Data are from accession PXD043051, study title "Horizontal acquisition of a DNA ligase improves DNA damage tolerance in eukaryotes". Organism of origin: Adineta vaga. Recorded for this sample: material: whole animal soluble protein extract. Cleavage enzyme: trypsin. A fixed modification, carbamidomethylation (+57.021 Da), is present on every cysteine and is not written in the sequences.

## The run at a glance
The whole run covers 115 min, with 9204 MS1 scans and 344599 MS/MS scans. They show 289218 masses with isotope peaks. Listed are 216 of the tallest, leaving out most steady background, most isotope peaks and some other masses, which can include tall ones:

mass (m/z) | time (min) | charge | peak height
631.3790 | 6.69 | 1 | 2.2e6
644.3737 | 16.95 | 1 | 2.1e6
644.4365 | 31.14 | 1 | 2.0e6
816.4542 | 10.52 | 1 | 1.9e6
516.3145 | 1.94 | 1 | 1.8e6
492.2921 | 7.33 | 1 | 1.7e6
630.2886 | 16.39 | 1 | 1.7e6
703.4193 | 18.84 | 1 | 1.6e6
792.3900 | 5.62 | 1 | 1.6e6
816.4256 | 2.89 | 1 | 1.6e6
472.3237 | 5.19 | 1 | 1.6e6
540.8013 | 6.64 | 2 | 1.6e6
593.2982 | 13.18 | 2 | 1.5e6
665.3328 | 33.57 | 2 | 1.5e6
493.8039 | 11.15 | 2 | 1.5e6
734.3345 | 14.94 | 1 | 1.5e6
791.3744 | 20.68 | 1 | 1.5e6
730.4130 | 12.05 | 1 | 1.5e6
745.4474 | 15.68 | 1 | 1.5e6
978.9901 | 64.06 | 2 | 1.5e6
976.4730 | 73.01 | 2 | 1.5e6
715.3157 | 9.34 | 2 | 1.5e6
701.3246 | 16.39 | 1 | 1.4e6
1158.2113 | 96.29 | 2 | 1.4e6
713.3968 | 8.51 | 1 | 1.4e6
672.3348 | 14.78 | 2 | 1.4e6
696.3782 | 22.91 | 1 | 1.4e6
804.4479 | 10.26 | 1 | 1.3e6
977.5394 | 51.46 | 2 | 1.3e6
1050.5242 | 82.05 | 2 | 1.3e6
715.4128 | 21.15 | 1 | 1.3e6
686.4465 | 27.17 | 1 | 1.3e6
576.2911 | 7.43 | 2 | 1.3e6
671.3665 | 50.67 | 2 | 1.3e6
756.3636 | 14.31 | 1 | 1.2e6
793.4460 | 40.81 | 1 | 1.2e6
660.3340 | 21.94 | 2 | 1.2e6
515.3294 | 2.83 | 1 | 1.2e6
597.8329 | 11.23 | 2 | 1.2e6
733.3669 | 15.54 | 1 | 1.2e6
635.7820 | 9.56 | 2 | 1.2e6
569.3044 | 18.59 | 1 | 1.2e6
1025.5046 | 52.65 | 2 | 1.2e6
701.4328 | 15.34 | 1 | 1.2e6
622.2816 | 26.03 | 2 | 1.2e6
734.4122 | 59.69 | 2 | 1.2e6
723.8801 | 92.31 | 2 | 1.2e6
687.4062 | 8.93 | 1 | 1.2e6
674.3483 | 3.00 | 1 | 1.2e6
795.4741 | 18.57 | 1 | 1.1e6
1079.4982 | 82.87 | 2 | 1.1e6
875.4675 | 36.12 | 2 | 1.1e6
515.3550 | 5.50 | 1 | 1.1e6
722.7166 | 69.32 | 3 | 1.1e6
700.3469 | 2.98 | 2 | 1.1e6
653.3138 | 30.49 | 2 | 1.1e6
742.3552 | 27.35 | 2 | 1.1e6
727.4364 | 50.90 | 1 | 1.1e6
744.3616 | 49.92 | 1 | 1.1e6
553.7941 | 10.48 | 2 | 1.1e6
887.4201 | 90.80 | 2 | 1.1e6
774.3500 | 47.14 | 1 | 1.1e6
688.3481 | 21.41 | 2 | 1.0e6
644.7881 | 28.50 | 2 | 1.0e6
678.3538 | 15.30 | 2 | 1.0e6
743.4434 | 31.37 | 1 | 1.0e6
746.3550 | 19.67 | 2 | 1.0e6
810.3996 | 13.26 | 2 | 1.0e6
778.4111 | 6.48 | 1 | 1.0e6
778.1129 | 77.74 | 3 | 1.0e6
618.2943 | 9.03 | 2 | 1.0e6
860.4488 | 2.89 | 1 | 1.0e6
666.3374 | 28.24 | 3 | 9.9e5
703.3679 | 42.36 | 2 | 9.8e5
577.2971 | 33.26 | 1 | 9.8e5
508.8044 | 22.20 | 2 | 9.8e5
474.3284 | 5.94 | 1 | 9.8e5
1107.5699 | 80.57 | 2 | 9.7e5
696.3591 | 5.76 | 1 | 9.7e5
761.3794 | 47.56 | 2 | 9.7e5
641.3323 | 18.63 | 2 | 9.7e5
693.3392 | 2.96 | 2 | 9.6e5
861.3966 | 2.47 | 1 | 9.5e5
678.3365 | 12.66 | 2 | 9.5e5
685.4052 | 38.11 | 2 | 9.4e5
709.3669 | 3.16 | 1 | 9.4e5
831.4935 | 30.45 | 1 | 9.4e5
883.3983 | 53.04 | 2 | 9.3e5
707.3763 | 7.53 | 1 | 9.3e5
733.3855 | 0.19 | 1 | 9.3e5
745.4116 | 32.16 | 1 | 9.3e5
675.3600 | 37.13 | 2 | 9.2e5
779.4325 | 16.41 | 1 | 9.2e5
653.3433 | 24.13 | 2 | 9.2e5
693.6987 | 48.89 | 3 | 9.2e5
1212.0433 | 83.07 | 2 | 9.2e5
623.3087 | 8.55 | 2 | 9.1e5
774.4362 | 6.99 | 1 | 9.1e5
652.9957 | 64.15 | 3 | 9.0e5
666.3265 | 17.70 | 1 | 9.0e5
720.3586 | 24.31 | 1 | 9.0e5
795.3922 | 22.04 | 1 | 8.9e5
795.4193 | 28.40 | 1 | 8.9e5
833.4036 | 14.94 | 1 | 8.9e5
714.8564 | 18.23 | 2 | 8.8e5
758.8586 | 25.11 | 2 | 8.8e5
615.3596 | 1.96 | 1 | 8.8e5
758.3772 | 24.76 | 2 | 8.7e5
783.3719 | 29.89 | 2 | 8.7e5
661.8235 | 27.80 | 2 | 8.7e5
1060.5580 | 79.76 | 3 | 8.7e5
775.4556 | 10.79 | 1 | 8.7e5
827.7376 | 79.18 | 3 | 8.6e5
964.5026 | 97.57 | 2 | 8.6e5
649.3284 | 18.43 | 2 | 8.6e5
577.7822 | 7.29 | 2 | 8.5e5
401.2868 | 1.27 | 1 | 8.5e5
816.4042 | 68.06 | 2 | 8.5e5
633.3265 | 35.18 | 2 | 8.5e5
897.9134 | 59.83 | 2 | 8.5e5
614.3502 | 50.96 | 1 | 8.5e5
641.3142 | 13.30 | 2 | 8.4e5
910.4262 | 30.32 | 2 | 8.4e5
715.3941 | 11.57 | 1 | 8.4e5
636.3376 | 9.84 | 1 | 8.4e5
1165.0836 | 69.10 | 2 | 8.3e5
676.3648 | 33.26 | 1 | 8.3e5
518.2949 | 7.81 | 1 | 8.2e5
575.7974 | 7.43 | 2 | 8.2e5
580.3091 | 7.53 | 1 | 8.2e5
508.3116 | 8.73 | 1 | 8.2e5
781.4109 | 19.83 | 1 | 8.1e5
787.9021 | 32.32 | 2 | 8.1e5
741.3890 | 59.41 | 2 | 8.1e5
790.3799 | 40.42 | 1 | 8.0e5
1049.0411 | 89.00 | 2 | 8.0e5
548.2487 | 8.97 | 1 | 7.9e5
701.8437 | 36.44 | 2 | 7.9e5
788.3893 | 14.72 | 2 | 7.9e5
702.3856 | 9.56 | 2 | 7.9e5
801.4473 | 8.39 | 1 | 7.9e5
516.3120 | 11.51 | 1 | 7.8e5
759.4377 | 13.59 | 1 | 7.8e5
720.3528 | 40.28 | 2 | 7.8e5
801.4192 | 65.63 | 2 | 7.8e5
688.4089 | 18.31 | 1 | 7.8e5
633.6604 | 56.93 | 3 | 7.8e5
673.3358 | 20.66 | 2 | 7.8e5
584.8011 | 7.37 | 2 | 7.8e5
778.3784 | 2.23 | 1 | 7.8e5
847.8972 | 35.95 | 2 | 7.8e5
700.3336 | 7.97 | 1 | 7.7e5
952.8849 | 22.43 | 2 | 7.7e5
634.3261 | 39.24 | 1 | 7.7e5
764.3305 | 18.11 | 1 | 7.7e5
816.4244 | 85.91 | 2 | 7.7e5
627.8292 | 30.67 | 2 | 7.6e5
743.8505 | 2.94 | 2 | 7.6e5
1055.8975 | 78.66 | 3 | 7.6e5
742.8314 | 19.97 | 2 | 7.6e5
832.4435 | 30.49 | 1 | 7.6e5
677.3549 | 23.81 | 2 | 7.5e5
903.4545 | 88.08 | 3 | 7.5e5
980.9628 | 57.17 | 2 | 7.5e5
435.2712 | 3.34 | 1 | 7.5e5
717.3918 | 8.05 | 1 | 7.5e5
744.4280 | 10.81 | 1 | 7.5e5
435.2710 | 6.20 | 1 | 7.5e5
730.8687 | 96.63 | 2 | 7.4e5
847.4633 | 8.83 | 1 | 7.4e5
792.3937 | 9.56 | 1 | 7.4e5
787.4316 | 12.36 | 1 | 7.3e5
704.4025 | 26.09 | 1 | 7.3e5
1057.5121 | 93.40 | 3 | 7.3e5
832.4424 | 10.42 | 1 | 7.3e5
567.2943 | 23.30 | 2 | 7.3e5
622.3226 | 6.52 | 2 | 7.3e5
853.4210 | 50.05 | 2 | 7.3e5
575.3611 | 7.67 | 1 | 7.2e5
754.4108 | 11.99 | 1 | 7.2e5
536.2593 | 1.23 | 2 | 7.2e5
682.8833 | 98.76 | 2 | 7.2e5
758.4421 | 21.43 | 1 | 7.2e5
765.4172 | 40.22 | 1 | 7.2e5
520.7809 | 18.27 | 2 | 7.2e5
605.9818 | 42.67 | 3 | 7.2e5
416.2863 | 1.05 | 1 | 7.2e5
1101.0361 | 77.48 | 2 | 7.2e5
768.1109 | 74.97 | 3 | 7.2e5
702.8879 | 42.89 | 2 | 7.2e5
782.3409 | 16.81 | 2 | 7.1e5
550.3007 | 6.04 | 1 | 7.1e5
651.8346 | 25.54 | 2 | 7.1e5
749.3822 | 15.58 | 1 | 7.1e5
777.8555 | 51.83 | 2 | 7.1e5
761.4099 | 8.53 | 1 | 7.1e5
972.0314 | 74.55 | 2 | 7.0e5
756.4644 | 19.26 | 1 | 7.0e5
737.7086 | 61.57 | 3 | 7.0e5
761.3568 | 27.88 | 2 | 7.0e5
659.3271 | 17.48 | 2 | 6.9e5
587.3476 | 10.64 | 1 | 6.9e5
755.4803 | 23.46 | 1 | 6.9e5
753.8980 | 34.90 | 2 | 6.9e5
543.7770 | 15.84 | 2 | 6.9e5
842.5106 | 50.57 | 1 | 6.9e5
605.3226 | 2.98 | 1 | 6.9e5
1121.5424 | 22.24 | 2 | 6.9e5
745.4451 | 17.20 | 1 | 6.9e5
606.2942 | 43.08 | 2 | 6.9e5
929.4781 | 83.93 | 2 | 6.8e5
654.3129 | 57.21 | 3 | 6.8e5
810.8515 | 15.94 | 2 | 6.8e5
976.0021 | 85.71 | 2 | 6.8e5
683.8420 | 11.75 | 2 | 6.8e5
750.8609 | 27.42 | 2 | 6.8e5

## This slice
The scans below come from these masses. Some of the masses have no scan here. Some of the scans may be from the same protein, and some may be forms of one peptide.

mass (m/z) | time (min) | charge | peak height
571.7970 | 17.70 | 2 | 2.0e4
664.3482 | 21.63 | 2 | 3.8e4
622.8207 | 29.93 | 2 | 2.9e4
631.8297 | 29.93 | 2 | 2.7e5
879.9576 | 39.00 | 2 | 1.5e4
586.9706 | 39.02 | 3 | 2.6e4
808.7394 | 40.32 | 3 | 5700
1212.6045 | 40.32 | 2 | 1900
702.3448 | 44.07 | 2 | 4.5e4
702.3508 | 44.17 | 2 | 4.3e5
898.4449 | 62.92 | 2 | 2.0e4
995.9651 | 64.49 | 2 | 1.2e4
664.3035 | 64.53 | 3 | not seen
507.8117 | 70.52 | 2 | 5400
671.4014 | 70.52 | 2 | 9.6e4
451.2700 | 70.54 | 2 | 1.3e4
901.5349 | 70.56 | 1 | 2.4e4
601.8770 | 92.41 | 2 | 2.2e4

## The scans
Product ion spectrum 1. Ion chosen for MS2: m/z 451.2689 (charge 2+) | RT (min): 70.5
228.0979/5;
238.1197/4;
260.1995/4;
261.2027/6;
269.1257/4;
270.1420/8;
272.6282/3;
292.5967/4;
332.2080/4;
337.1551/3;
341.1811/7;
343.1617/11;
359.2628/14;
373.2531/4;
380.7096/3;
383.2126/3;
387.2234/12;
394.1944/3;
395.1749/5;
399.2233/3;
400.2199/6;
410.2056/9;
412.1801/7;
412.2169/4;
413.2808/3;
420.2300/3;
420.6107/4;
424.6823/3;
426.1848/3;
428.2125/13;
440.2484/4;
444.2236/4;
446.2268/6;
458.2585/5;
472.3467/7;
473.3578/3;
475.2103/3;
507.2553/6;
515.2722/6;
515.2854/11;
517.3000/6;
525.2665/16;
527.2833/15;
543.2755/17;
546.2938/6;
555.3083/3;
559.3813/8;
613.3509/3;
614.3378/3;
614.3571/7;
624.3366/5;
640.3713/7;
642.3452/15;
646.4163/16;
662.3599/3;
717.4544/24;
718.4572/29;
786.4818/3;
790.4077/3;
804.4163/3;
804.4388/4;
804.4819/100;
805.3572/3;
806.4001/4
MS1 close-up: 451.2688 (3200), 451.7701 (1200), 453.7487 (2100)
Sequence: PSASSLVIK
Est. probability: 99%
Source protein: Large ribosomal subunit protein uL11 (EDS130_LOCUS25963, A0A814XD34, Adineta ricciae)
Annotated peaks: b3-H2O = 238.1197; y2 = 260.1995; b4 = 343.1617; y3 = 359.2628; internal SSLV = 387.2234; b5-H2O = 412.1801; y4 = 472.3467; a6 = 515.2854; b6-H2O = 525.2665; b6 = 543.2755; y5 = 559.3813; b7-H2O = 624.3366; b7 = 642.3452; y6 = 646.4163; y7 = 717.4544; y8-H2O = 786.4818; y8 = 804.4819

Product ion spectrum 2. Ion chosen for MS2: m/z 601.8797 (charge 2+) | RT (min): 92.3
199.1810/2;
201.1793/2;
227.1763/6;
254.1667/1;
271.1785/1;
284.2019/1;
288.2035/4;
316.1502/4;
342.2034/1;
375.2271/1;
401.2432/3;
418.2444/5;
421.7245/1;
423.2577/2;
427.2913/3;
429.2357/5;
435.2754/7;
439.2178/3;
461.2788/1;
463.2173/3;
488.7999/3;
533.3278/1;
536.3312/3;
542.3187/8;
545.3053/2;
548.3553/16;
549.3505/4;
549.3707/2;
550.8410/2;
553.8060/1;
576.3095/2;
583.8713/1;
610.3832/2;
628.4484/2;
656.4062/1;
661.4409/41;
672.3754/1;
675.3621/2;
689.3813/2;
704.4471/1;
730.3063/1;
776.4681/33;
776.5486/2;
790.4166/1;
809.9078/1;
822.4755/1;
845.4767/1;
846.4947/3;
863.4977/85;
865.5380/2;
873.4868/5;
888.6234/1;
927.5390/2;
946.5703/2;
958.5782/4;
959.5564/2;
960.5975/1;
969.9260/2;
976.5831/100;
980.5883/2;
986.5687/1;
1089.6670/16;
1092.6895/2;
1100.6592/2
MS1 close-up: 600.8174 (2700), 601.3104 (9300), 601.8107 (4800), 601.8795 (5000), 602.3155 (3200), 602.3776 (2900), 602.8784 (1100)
Sequence: ILLSDIIFLR
Est. probability: 99%
Source protein: Bms1-type G domain-containing protein (JYZ213_LOCUS10200, A0A813Z701, Adineta steineri)
Annotated peaks: a2 = 199.1810; b2 = 227.1763; y2-NH3 = 271.1785; y2 = 288.2035; internal LSD = 316.1502; internal DII = 342.2034; y3-NH3 = 418.2444; b4 = 427.2913; internal LLSD = 429.2357; y3 = 435.2754; y8^2 = 488.7999; y9-H2O^2 = 536.3312; b5 = 542.3187; y4 = 548.3553; y5 = 661.4409; y6 = 776.4681; y7 = 863.4977; y8-H2O = 958.5782; y8-NH3 = 959.5564; y8 = 976.5831; y9 = 1089.6670

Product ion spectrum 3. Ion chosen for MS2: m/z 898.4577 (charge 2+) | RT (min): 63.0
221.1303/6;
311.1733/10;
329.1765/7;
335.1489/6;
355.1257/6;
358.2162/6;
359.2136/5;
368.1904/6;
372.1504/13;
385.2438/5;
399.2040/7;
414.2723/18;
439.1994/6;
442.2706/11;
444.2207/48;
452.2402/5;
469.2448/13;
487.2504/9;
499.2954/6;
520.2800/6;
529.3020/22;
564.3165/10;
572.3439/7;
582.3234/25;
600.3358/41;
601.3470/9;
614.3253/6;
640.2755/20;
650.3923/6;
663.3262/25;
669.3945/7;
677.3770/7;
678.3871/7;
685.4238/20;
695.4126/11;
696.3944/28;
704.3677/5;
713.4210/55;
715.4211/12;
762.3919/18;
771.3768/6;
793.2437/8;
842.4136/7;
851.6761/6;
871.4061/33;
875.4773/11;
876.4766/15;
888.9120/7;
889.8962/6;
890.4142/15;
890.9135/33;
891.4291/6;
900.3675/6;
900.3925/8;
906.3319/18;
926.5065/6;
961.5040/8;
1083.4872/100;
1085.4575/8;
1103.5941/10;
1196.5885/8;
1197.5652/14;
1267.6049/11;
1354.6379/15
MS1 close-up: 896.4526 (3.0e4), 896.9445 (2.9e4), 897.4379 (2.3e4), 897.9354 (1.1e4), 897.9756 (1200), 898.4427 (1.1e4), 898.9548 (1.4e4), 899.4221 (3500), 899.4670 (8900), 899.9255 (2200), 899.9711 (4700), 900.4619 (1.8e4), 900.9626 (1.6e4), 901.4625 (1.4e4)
Sequence: LTNISALPDPCGLPGDR
Est. probability: 99%
Source protein: Bms1-type G domain-containing protein (JYZ213_LOCUS10200, A0A813Z701, Adineta steineri)
Annotated peaks: b3-H2O = 311.1733; b3 = 329.1765; internal ISAL = 385.2438; a4 = 414.2723; b4 = 442.2706; y4 = 444.2207; b5 = 529.3020; a6 = 572.3439; b6-H2O = 582.3234; b6 = 600.3358; y6 = 614.3253; internal PDPCGL = 640.2755; a7 = 685.4238; b7-H2O = 695.4126; b7-NH3 = 696.3944; b7 = 713.4210; y8 = 871.4061; y10 = 1083.4872; y11 = 1196.5885; y12 = 1267.6049; y13 = 1354.6379

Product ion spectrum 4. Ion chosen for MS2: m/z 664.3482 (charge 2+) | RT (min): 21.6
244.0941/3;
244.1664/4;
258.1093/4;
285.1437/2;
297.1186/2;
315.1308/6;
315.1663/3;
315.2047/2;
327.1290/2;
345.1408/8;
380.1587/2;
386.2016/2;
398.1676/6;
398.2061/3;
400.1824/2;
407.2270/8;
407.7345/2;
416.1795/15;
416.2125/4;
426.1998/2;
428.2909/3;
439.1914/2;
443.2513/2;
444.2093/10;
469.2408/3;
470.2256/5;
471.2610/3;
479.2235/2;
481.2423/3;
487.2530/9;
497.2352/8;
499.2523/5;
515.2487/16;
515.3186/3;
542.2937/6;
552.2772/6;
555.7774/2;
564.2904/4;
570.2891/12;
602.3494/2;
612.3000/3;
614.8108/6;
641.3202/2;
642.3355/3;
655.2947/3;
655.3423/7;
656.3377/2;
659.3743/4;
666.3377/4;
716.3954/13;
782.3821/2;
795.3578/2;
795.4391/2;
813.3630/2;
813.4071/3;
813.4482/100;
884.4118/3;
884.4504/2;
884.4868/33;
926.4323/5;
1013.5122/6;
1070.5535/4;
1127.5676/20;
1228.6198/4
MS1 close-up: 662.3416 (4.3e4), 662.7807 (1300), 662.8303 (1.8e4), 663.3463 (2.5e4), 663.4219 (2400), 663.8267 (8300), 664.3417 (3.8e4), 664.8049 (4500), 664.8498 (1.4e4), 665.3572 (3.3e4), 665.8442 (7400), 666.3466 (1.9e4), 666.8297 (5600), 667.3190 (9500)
Sequence: VTGGEAPGGSSLAPK
Est. probability: 99%
Source protein: Large ribosomal subunit protein uL11 (EDS130_LOCUS25963, A0A814XD34, Adineta ricciae)
Annotated peaks: internal GGE = 244.0941; y2 = 244.1664; internal GEA = 258.1093; internal GGEA = 315.1308; b4 = 315.1663; y3 = 315.2047; internal TGGE = 345.1408; y9^2 = 407.2270; a5 = 416.2125; b5-H2O = 426.1998; y4 = 428.2909; b5 = 444.2093; a6 = 487.2530; b6-H2O = 497.2352; internal PGGSSL = 499.2523; b6 = 515.2487; y5 = 515.3186; y13-NH3^2 = 555.7774; y13^2 = 564.2904; y6 = 602.3494; b7 = 612.3000; y14^2 = 614.8108; precursor-H2O^2 = 655.3423; y7 = 659.3743; y8 = 716.3954; b10-H2O = 795.3578; y9-H2O = 795.4391; y9 = 813.4482; y10 = 884.4868; y12 = 1070.5535; y13 = 1127.5676; y14 = 1228.6198

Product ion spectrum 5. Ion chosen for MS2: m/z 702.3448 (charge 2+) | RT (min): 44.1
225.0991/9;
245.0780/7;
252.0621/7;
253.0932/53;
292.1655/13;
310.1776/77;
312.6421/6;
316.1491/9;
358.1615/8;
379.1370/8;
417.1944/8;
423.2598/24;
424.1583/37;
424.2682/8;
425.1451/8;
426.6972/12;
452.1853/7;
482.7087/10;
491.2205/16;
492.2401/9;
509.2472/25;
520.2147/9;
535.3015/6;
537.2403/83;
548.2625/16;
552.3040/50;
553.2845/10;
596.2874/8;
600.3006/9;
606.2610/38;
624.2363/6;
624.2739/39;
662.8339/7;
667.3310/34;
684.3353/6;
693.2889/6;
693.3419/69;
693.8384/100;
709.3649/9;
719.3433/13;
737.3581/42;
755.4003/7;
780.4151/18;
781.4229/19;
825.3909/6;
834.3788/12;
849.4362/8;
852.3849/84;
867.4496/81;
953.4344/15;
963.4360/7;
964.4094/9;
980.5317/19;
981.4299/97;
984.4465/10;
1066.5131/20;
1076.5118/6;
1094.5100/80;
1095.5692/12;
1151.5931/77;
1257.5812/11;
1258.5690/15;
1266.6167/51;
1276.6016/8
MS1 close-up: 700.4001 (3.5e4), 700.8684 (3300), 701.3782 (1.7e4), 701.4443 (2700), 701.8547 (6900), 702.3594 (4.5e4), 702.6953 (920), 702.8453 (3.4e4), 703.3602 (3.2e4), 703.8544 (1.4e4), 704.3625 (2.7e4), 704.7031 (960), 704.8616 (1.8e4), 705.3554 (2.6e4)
Sequence: unidentified

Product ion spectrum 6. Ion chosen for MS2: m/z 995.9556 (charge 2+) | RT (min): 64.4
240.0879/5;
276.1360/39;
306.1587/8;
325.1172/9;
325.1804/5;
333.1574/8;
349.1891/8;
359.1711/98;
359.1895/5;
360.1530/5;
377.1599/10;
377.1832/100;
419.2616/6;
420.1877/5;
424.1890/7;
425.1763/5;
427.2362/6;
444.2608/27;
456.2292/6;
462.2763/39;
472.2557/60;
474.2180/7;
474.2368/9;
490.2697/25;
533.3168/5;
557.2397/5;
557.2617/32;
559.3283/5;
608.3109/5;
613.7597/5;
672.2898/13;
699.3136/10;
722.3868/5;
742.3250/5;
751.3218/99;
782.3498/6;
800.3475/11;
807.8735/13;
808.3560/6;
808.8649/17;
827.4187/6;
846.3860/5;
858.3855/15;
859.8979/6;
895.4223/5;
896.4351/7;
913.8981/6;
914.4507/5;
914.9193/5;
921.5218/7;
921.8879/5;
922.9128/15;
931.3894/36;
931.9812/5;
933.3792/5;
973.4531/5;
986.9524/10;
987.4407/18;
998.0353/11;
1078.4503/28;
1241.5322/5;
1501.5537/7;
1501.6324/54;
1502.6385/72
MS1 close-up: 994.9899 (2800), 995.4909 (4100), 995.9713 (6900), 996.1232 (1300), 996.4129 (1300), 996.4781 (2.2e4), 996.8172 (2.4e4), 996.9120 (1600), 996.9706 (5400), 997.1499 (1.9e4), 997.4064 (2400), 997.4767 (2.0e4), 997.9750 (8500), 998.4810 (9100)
Sequence: FQTIPYYFMQDHNMR
Est. probability: 99%
Source protein: Bms1-type G domain-containing protein (JYZ213_LOCUS10200, A0A813Z701, Adineta steineri)
Annotated peaks: b2 = 276.1360; y2 = 306.1587; a3 = 349.1891; b3-H2O = 359.1711; b3-NH3 = 360.1530; b3 = 377.1832; internal PYY = 424.1890; b4-H2O = 472.2557; b4 = 490.2697; y4 = 557.2617; y5 = 672.2898; y11-H2O^2 = 742.3250; y11^2 = 751.3218; y6-H2O = 782.3498; y6 = 800.3475; y12^2 = 807.8735; y13^2 = 858.3855; b7-H2O = 895.4223; b7-NH3 = 896.4351; y14-NH3^2 = 913.8981; y7 = 931.3894; precursor-H2O^2 = 986.9524; precursor-NH3^2 = 987.4407; y8 = 1078.4503; y9 = 1241.5322; y11 = 1501.6324; y11 isotope = 1502.6385

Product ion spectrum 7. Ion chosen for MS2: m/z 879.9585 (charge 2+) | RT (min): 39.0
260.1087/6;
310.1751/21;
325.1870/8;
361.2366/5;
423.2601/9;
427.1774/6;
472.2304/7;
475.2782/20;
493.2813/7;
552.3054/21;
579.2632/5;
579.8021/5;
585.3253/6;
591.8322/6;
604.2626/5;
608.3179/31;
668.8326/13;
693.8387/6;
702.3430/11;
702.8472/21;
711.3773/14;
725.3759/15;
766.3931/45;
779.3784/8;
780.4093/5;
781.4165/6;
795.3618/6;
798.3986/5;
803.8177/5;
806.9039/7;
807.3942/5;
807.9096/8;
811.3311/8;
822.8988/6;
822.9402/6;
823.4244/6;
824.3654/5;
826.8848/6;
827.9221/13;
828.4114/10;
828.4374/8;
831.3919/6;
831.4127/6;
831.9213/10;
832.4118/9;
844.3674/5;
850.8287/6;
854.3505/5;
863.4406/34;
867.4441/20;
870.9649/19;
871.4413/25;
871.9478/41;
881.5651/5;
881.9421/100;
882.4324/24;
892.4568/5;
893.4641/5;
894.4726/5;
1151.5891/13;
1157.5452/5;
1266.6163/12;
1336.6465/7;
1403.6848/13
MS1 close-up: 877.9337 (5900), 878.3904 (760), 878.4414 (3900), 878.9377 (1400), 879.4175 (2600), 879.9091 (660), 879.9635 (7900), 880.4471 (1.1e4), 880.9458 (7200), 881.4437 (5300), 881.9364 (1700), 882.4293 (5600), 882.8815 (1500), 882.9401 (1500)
Sequence: not identified

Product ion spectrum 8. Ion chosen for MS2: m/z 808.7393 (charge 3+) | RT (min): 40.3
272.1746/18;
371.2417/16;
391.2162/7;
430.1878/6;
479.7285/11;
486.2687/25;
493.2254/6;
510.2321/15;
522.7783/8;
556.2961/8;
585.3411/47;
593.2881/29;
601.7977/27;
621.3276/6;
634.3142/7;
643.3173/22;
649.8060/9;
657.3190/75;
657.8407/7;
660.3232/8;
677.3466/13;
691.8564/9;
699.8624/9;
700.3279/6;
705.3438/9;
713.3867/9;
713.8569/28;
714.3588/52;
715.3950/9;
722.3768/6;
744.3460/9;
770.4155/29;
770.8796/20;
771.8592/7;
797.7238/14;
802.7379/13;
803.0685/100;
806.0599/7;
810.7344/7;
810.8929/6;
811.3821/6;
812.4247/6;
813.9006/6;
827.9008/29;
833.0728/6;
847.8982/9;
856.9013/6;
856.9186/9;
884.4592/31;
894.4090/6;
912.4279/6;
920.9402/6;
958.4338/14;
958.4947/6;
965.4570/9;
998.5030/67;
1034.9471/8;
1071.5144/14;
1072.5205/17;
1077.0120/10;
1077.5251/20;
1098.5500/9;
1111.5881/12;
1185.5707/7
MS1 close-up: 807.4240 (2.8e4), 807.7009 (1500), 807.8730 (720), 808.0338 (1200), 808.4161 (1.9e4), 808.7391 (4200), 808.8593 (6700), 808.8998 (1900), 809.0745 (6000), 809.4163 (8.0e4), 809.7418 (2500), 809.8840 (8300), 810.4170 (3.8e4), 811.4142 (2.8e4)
Sequence: VDGSHPHDIINQINNGQVDVPR
Est. probability: 99%
Source protein: Large ribosomal subunit protein uL11 (EDS130_LOCUS25963, A0A814XD34, Adineta ricciae)
Annotated peaks: y2 = 272.1746; y3 = 371.2417; b9^2 = 479.7285; y4 = 486.2687; y10^2 = 556.2961; y5 = 585.3411; b11^2 = 593.2881; b12^2 = 657.3190; y12^2 = 677.3466; b13-NH3^2 = 705.3438; y6 = 713.3867; b13^2 = 713.8569; y7 = 770.4155; b14^2 = 770.8796; precursor-H2O^3 = 802.7379; precursor-NH3^3 = 803.0685; b15^2 = 827.9008; b16-NH3^2 = 847.8982; y8 = 884.4592; b9 = 958.4338; y9 = 998.5030; b10 = 1071.5144; b10 isotope = 1072.5205; b20^2 = 1077.0120; y10 = 1111.5881; b11 = 1185.5707

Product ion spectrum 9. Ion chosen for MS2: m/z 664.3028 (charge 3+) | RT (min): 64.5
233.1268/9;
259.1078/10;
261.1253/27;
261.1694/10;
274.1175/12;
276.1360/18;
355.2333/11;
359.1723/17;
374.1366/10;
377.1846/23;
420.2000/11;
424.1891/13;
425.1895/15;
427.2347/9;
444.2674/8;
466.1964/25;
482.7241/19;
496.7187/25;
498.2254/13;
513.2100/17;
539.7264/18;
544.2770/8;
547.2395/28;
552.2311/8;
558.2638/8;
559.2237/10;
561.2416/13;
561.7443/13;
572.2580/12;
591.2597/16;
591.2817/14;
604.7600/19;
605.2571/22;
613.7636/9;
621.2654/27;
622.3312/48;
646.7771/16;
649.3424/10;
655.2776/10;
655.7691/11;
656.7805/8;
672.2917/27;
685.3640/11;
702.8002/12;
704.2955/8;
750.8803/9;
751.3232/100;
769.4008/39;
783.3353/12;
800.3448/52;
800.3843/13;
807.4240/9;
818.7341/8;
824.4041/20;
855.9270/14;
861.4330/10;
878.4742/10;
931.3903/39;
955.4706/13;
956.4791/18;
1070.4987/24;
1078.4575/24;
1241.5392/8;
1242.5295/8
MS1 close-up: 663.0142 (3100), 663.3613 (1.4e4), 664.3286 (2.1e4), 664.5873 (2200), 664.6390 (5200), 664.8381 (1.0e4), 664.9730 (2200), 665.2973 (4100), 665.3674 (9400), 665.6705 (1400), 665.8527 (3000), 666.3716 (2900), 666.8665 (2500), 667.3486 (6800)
Same neutral mass as scan 6, at another charge and at about the same time. Shared peaks include that scan's b2, b3, y5, y6, y7, y8, y9 and y11^2.
Sequence: FQTIPYYFMQDHNMR
Est. probability: 99%
Source protein: Bms1-type G domain-containing protein (JYZ213_LOCUS10200, A0A813Z701, Adineta steineri)
Annotated peaks: b2-NH3 = 259.1078; b2 = 276.1360; b3-H2O = 359.1723; b3 = 377.1846; y3 = 420.2000; internal PYY = 424.1891; y7^2 = 466.1964; y8^2 = 539.7264; y9^2 = 621.2654; y5 = 672.2917; y10^2 = 702.8002; y11^2 = 751.3232; y6-NH3 = 783.3353; y6 = 800.3448; y7 = 931.3903; y8 = 1078.4575; y9 = 1241.5392

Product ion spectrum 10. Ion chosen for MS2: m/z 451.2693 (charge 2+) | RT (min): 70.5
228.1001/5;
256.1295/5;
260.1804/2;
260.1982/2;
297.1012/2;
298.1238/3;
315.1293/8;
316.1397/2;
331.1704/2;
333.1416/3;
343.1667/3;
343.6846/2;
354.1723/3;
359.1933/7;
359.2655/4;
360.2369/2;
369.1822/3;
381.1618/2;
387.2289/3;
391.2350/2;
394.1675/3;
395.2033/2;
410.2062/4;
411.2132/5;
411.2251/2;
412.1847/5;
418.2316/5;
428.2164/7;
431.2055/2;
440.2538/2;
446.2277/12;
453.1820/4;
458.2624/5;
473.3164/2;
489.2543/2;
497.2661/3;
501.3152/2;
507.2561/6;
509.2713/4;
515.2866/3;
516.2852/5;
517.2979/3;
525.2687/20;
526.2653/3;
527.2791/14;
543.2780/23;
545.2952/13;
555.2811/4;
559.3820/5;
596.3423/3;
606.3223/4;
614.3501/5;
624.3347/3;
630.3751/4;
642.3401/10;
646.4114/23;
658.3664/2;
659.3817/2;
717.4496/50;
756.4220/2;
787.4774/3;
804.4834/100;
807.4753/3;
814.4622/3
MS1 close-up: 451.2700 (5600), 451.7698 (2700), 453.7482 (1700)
Same precursor as scan 1 and at about the same time. Recurring here: that scan's b6, b7, y2, y3, y5, y6, y7 and y8.
Sequence: PSASSLVIK
Est. probability: 99%
Source protein: Large ribosomal subunit protein uL11 (EDS130_LOCUS25963, A0A814XD34, Adineta ricciae)
Annotated peaks: b3 = 256.1295; y2 = 260.1982; internal SASS = 333.1416; internal ASSL = 359.1933; y3 = 359.2655; b5-H2O = 412.1847; a6 = 515.2866; b6-H2O = 525.2687; b6 = 543.2780; y5 = 559.3820; a7 = 614.3501; b7-H2O = 624.3347; b7 = 642.3401; y6 = 646.4114; y7 = 717.4496; y8 = 804.4834

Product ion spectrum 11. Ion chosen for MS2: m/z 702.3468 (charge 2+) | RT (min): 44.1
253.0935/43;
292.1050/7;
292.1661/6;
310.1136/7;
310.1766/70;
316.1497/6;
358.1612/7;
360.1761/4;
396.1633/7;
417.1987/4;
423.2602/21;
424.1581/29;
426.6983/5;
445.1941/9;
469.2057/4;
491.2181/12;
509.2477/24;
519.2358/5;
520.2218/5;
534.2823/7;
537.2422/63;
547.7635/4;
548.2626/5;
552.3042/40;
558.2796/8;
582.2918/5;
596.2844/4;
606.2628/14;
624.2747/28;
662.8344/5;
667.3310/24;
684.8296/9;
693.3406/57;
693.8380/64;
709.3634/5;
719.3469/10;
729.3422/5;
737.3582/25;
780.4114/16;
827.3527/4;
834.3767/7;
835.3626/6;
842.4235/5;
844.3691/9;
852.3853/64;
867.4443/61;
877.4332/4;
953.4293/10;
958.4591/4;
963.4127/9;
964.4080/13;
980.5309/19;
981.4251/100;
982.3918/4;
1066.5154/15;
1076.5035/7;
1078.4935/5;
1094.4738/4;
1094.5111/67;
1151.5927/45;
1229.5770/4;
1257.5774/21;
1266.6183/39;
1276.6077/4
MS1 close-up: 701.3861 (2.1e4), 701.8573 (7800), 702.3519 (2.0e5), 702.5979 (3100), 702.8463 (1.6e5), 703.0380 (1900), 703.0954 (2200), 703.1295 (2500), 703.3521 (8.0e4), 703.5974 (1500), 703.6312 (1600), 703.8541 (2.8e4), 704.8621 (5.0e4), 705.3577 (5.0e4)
Sequence: none found

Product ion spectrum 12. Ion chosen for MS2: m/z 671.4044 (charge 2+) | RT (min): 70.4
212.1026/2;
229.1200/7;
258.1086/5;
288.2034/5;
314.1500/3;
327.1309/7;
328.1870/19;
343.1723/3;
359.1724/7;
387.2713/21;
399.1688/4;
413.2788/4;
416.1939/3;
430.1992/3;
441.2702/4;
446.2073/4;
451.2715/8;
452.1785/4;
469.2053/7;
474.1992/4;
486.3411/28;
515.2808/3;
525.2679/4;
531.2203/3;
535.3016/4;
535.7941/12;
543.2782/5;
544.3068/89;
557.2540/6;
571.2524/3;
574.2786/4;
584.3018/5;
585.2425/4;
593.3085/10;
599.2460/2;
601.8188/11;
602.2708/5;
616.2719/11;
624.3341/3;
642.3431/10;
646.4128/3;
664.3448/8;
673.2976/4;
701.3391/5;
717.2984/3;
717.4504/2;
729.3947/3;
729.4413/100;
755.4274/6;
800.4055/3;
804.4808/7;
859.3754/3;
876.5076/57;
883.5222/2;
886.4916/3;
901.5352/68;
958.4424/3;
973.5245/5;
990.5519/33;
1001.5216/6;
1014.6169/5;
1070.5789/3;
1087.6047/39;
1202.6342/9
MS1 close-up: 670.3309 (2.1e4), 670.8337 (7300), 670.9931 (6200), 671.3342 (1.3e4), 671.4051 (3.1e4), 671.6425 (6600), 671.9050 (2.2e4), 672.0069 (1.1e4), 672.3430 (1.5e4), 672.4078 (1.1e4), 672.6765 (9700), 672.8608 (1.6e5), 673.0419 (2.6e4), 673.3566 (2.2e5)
Relative to scan 10, this peptide measures about 440.27 Da heavier. The two peak together, so the shorter may have broken off the longer in the ion source. Shared peaks include scan 10's y6, y7 and y8.
Sequence: IDVIPSASSLVIK
Est. probability: 99%
Source protein: Large ribosomal subunit protein uL11 (EDS130_LOCUS25963, A0A814XD34, Adineta ricciae)
Annotated peaks: b2 = 229.1200; b3 = 328.1870; a4 = 413.2788; b4 = 441.2702; y9^2 = 451.2715; y6 = 646.4128; y7 = 717.4504; y8 = 804.4808; y9-H2O = 883.5222; y9 = 901.5352; y10 = 1014.6169

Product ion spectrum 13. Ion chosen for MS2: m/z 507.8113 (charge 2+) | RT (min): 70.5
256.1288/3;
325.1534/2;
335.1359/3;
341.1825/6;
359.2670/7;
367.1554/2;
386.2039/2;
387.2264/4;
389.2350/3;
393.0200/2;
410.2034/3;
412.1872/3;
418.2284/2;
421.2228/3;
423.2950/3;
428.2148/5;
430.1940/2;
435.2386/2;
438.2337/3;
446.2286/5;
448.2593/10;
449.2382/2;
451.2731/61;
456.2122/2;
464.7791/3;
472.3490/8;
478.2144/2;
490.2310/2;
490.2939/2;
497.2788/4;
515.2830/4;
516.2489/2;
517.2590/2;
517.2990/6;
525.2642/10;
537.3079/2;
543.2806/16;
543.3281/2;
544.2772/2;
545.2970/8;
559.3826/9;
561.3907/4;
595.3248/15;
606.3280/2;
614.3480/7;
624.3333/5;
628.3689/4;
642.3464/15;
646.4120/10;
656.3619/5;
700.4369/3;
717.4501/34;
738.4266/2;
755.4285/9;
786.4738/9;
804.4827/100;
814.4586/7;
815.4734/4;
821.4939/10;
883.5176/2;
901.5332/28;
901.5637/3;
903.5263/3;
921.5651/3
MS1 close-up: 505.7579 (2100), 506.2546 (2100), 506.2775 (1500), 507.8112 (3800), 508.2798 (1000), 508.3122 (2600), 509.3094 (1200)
Against scan 10, the neutral mass is about 113.08 Da heavier. The two peak together, so the shorter may have broken off the longer in the ion source. The peaks in common include scan 10's y3, y5, y6, y7 and y8. Shifted by that mass: that scan's b6 to 656.3619 (b7 here), b7 to 755.4285 (b8 here).
Sequence: IPSASSLVIK
Est. probability: 99%
Source protein: Large ribosomal subunit protein uL11 (EDS130_LOCUS25963, A0A814XD34, Adineta ricciae)
Annotated peaks: internal PSA = 256.1288; y3 = 359.2670; internal SSLV = 387.2264; internal PSASS = 430.1940; b5-H2O = 438.2337; y9^2 = 451.2731; y4 = 472.3490; a6 = 515.2830; b6-H2O = 525.2642; b6 = 543.2806; y5 = 559.3826; a7 = 628.3689; y6 = 646.4120; b7 = 656.3619; y7 = 717.4501; b8 = 755.4285; y8-H2O = 786.4738; y8 = 804.4827; y9-H2O = 883.5176; y9 = 901.5332

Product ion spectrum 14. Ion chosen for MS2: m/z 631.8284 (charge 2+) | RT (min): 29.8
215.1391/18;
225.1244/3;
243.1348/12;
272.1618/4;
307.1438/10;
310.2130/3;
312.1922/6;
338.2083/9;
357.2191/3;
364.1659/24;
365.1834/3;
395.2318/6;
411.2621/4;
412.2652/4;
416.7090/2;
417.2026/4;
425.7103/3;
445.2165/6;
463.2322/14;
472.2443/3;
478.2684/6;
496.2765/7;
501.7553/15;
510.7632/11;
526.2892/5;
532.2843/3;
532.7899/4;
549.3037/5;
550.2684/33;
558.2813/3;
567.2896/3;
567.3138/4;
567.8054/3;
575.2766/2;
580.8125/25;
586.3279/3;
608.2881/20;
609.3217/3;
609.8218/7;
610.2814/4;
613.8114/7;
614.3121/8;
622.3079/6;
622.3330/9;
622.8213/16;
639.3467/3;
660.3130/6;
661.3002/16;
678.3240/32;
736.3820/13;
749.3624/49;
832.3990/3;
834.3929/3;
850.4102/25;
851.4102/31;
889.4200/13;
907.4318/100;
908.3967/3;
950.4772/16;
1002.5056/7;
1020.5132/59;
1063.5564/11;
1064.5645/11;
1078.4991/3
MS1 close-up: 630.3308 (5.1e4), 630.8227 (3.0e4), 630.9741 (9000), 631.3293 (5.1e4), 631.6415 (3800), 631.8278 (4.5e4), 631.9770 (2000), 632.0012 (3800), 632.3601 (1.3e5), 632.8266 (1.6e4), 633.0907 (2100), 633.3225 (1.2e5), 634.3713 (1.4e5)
Sequence: EILGTAQSVGCK
Est. probability: 99%
Source protein: Large ribosomal subunit protein uL11 (EDS130_LOCUS25963, A0A814XD34, Adineta ricciae)
Annotated peaks: a2 = 215.1391; b2-H2O = 225.1244; b2 = 243.1348; internal LGT = 272.1618; y2 = 307.1438; b3-H2O = 338.2083; y3 = 364.1659; b4-H2O = 395.2318; y8-H2O^2 = 416.7090; y8^2 = 425.7103; y9-H2O^2 = 445.2165; y4 = 463.2322; b5-H2O = 496.2765; y10-H2O^2 = 501.7553; y10^2 = 510.7632; y5 = 550.2684; precursor-H2O^2 = 622.8213; y6-H2O = 660.3130; y6-NH3 = 661.3002; y6 = 678.3240; y7 = 749.3624; y8-H2O = 832.3990; y8 = 850.4102; y9-H2O = 889.4200; y9 = 907.4318; y10-H2O = 1002.5056; y10 = 1020.5132
Probable co-eluting peptide: TPLVDKPFGCK, charge 2, m/z 631.34; its peaks: b3 = 312.1922; b4 = 411.2621; b5 = 526.2892; y5 = 608.2881; y6 = 736.3820; y7 = 851.4102; y8 = 950.4772; y9 = 1063.5564

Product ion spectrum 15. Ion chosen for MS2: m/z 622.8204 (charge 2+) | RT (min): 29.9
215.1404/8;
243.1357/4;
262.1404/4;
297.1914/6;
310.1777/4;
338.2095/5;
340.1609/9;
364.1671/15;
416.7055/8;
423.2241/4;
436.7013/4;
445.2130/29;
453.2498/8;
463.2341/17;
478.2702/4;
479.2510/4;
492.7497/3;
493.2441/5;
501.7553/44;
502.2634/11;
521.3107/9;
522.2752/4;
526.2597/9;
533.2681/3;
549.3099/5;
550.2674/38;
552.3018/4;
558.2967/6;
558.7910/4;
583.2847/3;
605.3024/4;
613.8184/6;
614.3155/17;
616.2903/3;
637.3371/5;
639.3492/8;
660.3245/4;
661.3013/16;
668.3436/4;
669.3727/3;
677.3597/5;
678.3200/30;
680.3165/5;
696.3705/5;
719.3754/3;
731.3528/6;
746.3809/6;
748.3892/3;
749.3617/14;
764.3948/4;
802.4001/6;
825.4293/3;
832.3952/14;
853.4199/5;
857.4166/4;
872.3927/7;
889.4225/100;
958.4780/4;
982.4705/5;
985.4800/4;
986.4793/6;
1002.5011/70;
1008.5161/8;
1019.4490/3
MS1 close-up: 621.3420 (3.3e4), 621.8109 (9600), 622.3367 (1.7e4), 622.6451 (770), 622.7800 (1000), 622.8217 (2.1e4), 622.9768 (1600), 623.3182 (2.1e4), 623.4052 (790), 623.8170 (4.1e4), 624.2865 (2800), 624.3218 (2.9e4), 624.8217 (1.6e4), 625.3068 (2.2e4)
Compared with scan 14, the neutral mass is about 18.02 Da lighter. Shared peaks include scan 14's b2, y3, y4, y5, y6 and y7. Moved by the same mass, divided by the ion's charge: that scan's y8 to 832.3952, y8^2 to 416.7055, y9 to 889.4225, y10 to 1002.5011, y10^2 to 501.7553.
Sequence: EILGT(-18.01)AQSVGCK
Est. probability: 90%
Source protein: Large ribosomal subunit protein uL11 (EDS130_LOCUS25963, A0A814XD34, Adineta ricciae)
Annotated peaks: a2 = 215.1404; b2 = 243.1357; b3-H2O = 338.2095; internal GT(-18.01)AQ = 340.1609; y3 = 364.1671; y8^2 = 416.7055; y9-NH3^2 = 436.7013; y9^2 = 445.2130; y4 = 463.2341; b5-H2O = 478.2702; y10-H2O^2 = 492.7497; y10-NH3^2 = 493.2441; y10^2 = 501.7553; b6-H2O = 549.3099; y5 = 550.2674; y11^2 = 558.2967; precursor-H2O^2 = 613.8184; precursor-NH3^2 = 614.3155; y6-H2O = 660.3245; y6-NH3 = 661.3013; b7-H2O = 677.3597; y6 = 678.3200; y7-H2O = 731.3528; y7 = 749.3617; b8-H2O = 764.3948; y8 = 832.3952; y9-NH3 = 872.3927; y9 = 889.4225; y10-NH3 = 985.4800; y10 = 1002.5011

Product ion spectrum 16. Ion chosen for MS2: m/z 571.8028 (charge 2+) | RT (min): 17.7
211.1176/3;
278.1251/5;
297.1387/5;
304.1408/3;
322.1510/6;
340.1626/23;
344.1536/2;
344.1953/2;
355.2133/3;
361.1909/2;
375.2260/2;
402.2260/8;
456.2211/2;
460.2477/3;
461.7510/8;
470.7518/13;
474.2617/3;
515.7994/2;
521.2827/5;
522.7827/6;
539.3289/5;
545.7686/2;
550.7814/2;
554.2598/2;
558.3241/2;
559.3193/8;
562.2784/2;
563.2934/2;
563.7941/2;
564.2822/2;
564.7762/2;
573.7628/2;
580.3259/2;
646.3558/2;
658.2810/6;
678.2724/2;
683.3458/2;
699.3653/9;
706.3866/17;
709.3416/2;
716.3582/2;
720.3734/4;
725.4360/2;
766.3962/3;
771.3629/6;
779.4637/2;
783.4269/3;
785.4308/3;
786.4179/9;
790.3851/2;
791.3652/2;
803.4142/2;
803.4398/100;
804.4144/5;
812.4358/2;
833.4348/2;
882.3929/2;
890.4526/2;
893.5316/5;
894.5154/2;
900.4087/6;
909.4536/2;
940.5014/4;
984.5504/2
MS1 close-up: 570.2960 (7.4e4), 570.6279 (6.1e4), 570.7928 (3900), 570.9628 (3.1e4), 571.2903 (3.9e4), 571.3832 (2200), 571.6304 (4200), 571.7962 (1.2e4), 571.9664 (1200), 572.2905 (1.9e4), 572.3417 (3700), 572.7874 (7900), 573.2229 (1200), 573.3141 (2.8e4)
Sequence: TTHPFVVADR
Est. probability: 99%
Source protein: Bms1-type G domain-containing protein (JYZ213_LOCUS10200, A0A813Z701, Adineta steineri)
Annotated peaks: b3-H2O = 322.1510; b3 = 340.1626; y3-NH3 = 344.1536; internal PFV = 344.1953; y7^2 = 402.2260; y4 = 460.2477; y8-H2O^2 = 461.7510; y8^2 = 470.7518; y9^2 = 521.2827; y5 = 559.3193; precursor-NH3^2 = 563.2934; b6 = 683.3458; y6 = 706.3866; y7-H2O = 785.4308; y7-NH3 = 786.4179; y7 = 803.4398; y8 = 940.5014

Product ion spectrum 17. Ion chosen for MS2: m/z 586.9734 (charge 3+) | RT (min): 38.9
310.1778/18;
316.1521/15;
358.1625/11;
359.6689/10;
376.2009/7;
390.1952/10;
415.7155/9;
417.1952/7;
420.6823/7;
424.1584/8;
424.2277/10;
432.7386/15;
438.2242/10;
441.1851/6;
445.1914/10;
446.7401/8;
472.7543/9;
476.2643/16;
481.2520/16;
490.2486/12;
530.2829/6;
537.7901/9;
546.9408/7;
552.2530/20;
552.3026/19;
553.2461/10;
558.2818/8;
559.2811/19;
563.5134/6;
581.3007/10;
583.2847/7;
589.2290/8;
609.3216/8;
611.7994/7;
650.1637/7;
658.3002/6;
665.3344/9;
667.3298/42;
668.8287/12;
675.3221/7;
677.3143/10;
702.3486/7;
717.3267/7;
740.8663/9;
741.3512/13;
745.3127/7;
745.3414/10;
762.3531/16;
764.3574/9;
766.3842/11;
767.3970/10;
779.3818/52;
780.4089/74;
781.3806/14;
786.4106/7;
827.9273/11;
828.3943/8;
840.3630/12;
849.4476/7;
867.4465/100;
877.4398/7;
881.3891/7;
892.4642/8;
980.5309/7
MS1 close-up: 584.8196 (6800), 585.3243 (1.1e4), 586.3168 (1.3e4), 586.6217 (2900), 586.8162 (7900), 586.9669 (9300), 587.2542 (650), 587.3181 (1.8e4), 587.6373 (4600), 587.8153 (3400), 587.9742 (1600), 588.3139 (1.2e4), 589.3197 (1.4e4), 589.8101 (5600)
Sequence: not identified

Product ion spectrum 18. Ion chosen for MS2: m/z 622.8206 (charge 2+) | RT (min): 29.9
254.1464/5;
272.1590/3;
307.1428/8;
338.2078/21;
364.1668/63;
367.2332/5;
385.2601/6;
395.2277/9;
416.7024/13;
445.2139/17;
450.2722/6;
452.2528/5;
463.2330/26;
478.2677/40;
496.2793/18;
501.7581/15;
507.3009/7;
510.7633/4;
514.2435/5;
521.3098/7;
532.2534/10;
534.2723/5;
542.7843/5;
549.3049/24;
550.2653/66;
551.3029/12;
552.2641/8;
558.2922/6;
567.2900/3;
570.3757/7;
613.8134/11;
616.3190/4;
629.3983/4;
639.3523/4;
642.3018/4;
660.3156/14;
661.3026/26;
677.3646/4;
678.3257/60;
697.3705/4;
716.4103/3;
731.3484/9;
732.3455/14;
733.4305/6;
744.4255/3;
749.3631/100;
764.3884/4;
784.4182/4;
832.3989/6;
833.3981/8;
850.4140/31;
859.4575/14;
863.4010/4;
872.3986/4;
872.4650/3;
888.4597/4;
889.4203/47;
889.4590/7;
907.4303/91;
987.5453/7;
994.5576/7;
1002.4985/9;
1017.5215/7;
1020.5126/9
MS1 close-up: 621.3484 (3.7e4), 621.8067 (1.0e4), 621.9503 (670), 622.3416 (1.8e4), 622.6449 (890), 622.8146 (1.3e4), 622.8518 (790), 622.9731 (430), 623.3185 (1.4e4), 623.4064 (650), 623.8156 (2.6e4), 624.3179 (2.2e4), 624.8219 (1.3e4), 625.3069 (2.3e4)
Against scan 14, this peptide measures about 18.02 Da lighter. The peaks in common include scan 14's y4, y5, y6, y7, y8, y9, y10 and y10^2.
Sequence: (-18.01)-EILGTAQSVGCK
Est. probability: 75%
Not ruled out: other (25%)
Source protein: Large ribosomal subunit protein uL11 (EDS130_LOCUS25963, A0A814XD34, Adineta ricciae), if the peptide is right
Annotated peaks: internal LGT = 272.1590; y2 = 307.1428; b3 = 338.2078; y3 = 364.1668; a4 = 367.2332; b4 = 395.2277; y8-H2O^2 = 416.7024; y9-H2O^2 = 445.2139; y4 = 463.2330; b5-H2O = 478.2677; b5 = 496.2793; y10-H2O^2 = 501.7581; y10^2 = 510.7633; y5-H2O = 532.2534; b6-H2O = 549.3049; y5 = 550.2653; y11-H2O^2 = 558.2922; precursor-H2O^2 = 613.8134; y6-H2O = 660.3156; y6-NH3 = 661.3026; b7-H2O = 677.3646; y6 = 678.3257; y7-H2O = 731.3484; y7-NH3 = 732.3455; y7 = 749.3631; b8-H2O = 764.3884; y8-H2O = 832.3989; y8-NH3 = 833.3981; y8 = 850.4140; y9-H2O = 889.4203; y9 = 907.4303; y10-H2O = 1002.4985; y10 = 1020.5126

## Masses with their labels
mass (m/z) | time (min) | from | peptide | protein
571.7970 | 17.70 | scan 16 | TTHPFVVADR | Bms1-type G domain-containing protein (A0A813Z701)
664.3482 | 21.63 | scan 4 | VTGGEAPGGSSLAPK | Large ribosomal subunit protein uL11 (A0A814XD34)
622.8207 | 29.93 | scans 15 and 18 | EILGT(-18.01)AQSVGCK | Large ribosomal subunit protein uL11 (A0A814XD34)
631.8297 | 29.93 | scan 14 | EILGTAQSVGCK | Large ribosomal subunit protein uL11 (A0A814XD34)
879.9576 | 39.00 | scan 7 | no label | -
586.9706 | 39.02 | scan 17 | no label | -
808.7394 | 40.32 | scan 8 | VDGSHPHDIINQINNGQVDVPR | Large ribosomal subunit protein uL11 (A0A814XD34)
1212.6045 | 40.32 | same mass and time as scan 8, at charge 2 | VDGSHPHDIINQINNGQVDVPR | Large ribosomal subunit protein uL11 (A0A814XD34)
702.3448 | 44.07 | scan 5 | no label | -
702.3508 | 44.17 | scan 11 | no label | -
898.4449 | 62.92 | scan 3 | LTNISALPDPCGLPGDR | Bms1-type G domain-containing protein (A0A813Z701)
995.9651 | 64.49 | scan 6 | FQTIPYYFMQDHNMR | Bms1-type G domain-containing protein (A0A813Z701)
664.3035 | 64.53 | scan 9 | FQTIPYYFMQDHNMR | Bms1-type G domain-containing protein (A0A813Z701)
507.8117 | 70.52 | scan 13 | IPSASSLVIK | Large ribosomal subunit protein uL11 (A0A814XD34)
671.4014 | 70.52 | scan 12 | IDVIPSASSLVIK | Large ribosomal subunit protein uL11 (A0A814XD34)
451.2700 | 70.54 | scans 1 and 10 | PSASSLVIK | Large ribosomal subunit protein uL11 (A0A814XD34)
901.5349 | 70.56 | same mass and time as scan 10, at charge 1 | PSASSLVIK | Large ribosomal subunit protein uL11 (A0A814XD34)
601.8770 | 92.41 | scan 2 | ILLSDIIFLR | Bms1-type G domain-containing protein (A0A813Z701)

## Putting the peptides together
- Scans 1, 4, 8, 10, 12, 13, 14 and 15: 6 peptides of Large ribosomal subunit protein uL11 (EDS130_LOCUS25963, A0A814XD34, Adineta ricciae). These scans cover residues 17-31, 71-83 and 131-164 of its 165 residues. Scan 18 may belong here too.
- Scans 2, 3, 6, 9 and 16: 4 peptides of Bms1-type G domain-containing protein (JYZ213_LOCUS10200, A0A813Z701, Adineta steineri). These scans cover residues 261-270, 315-331, 1289-1303 and 1427-1436 of its 1623 residues.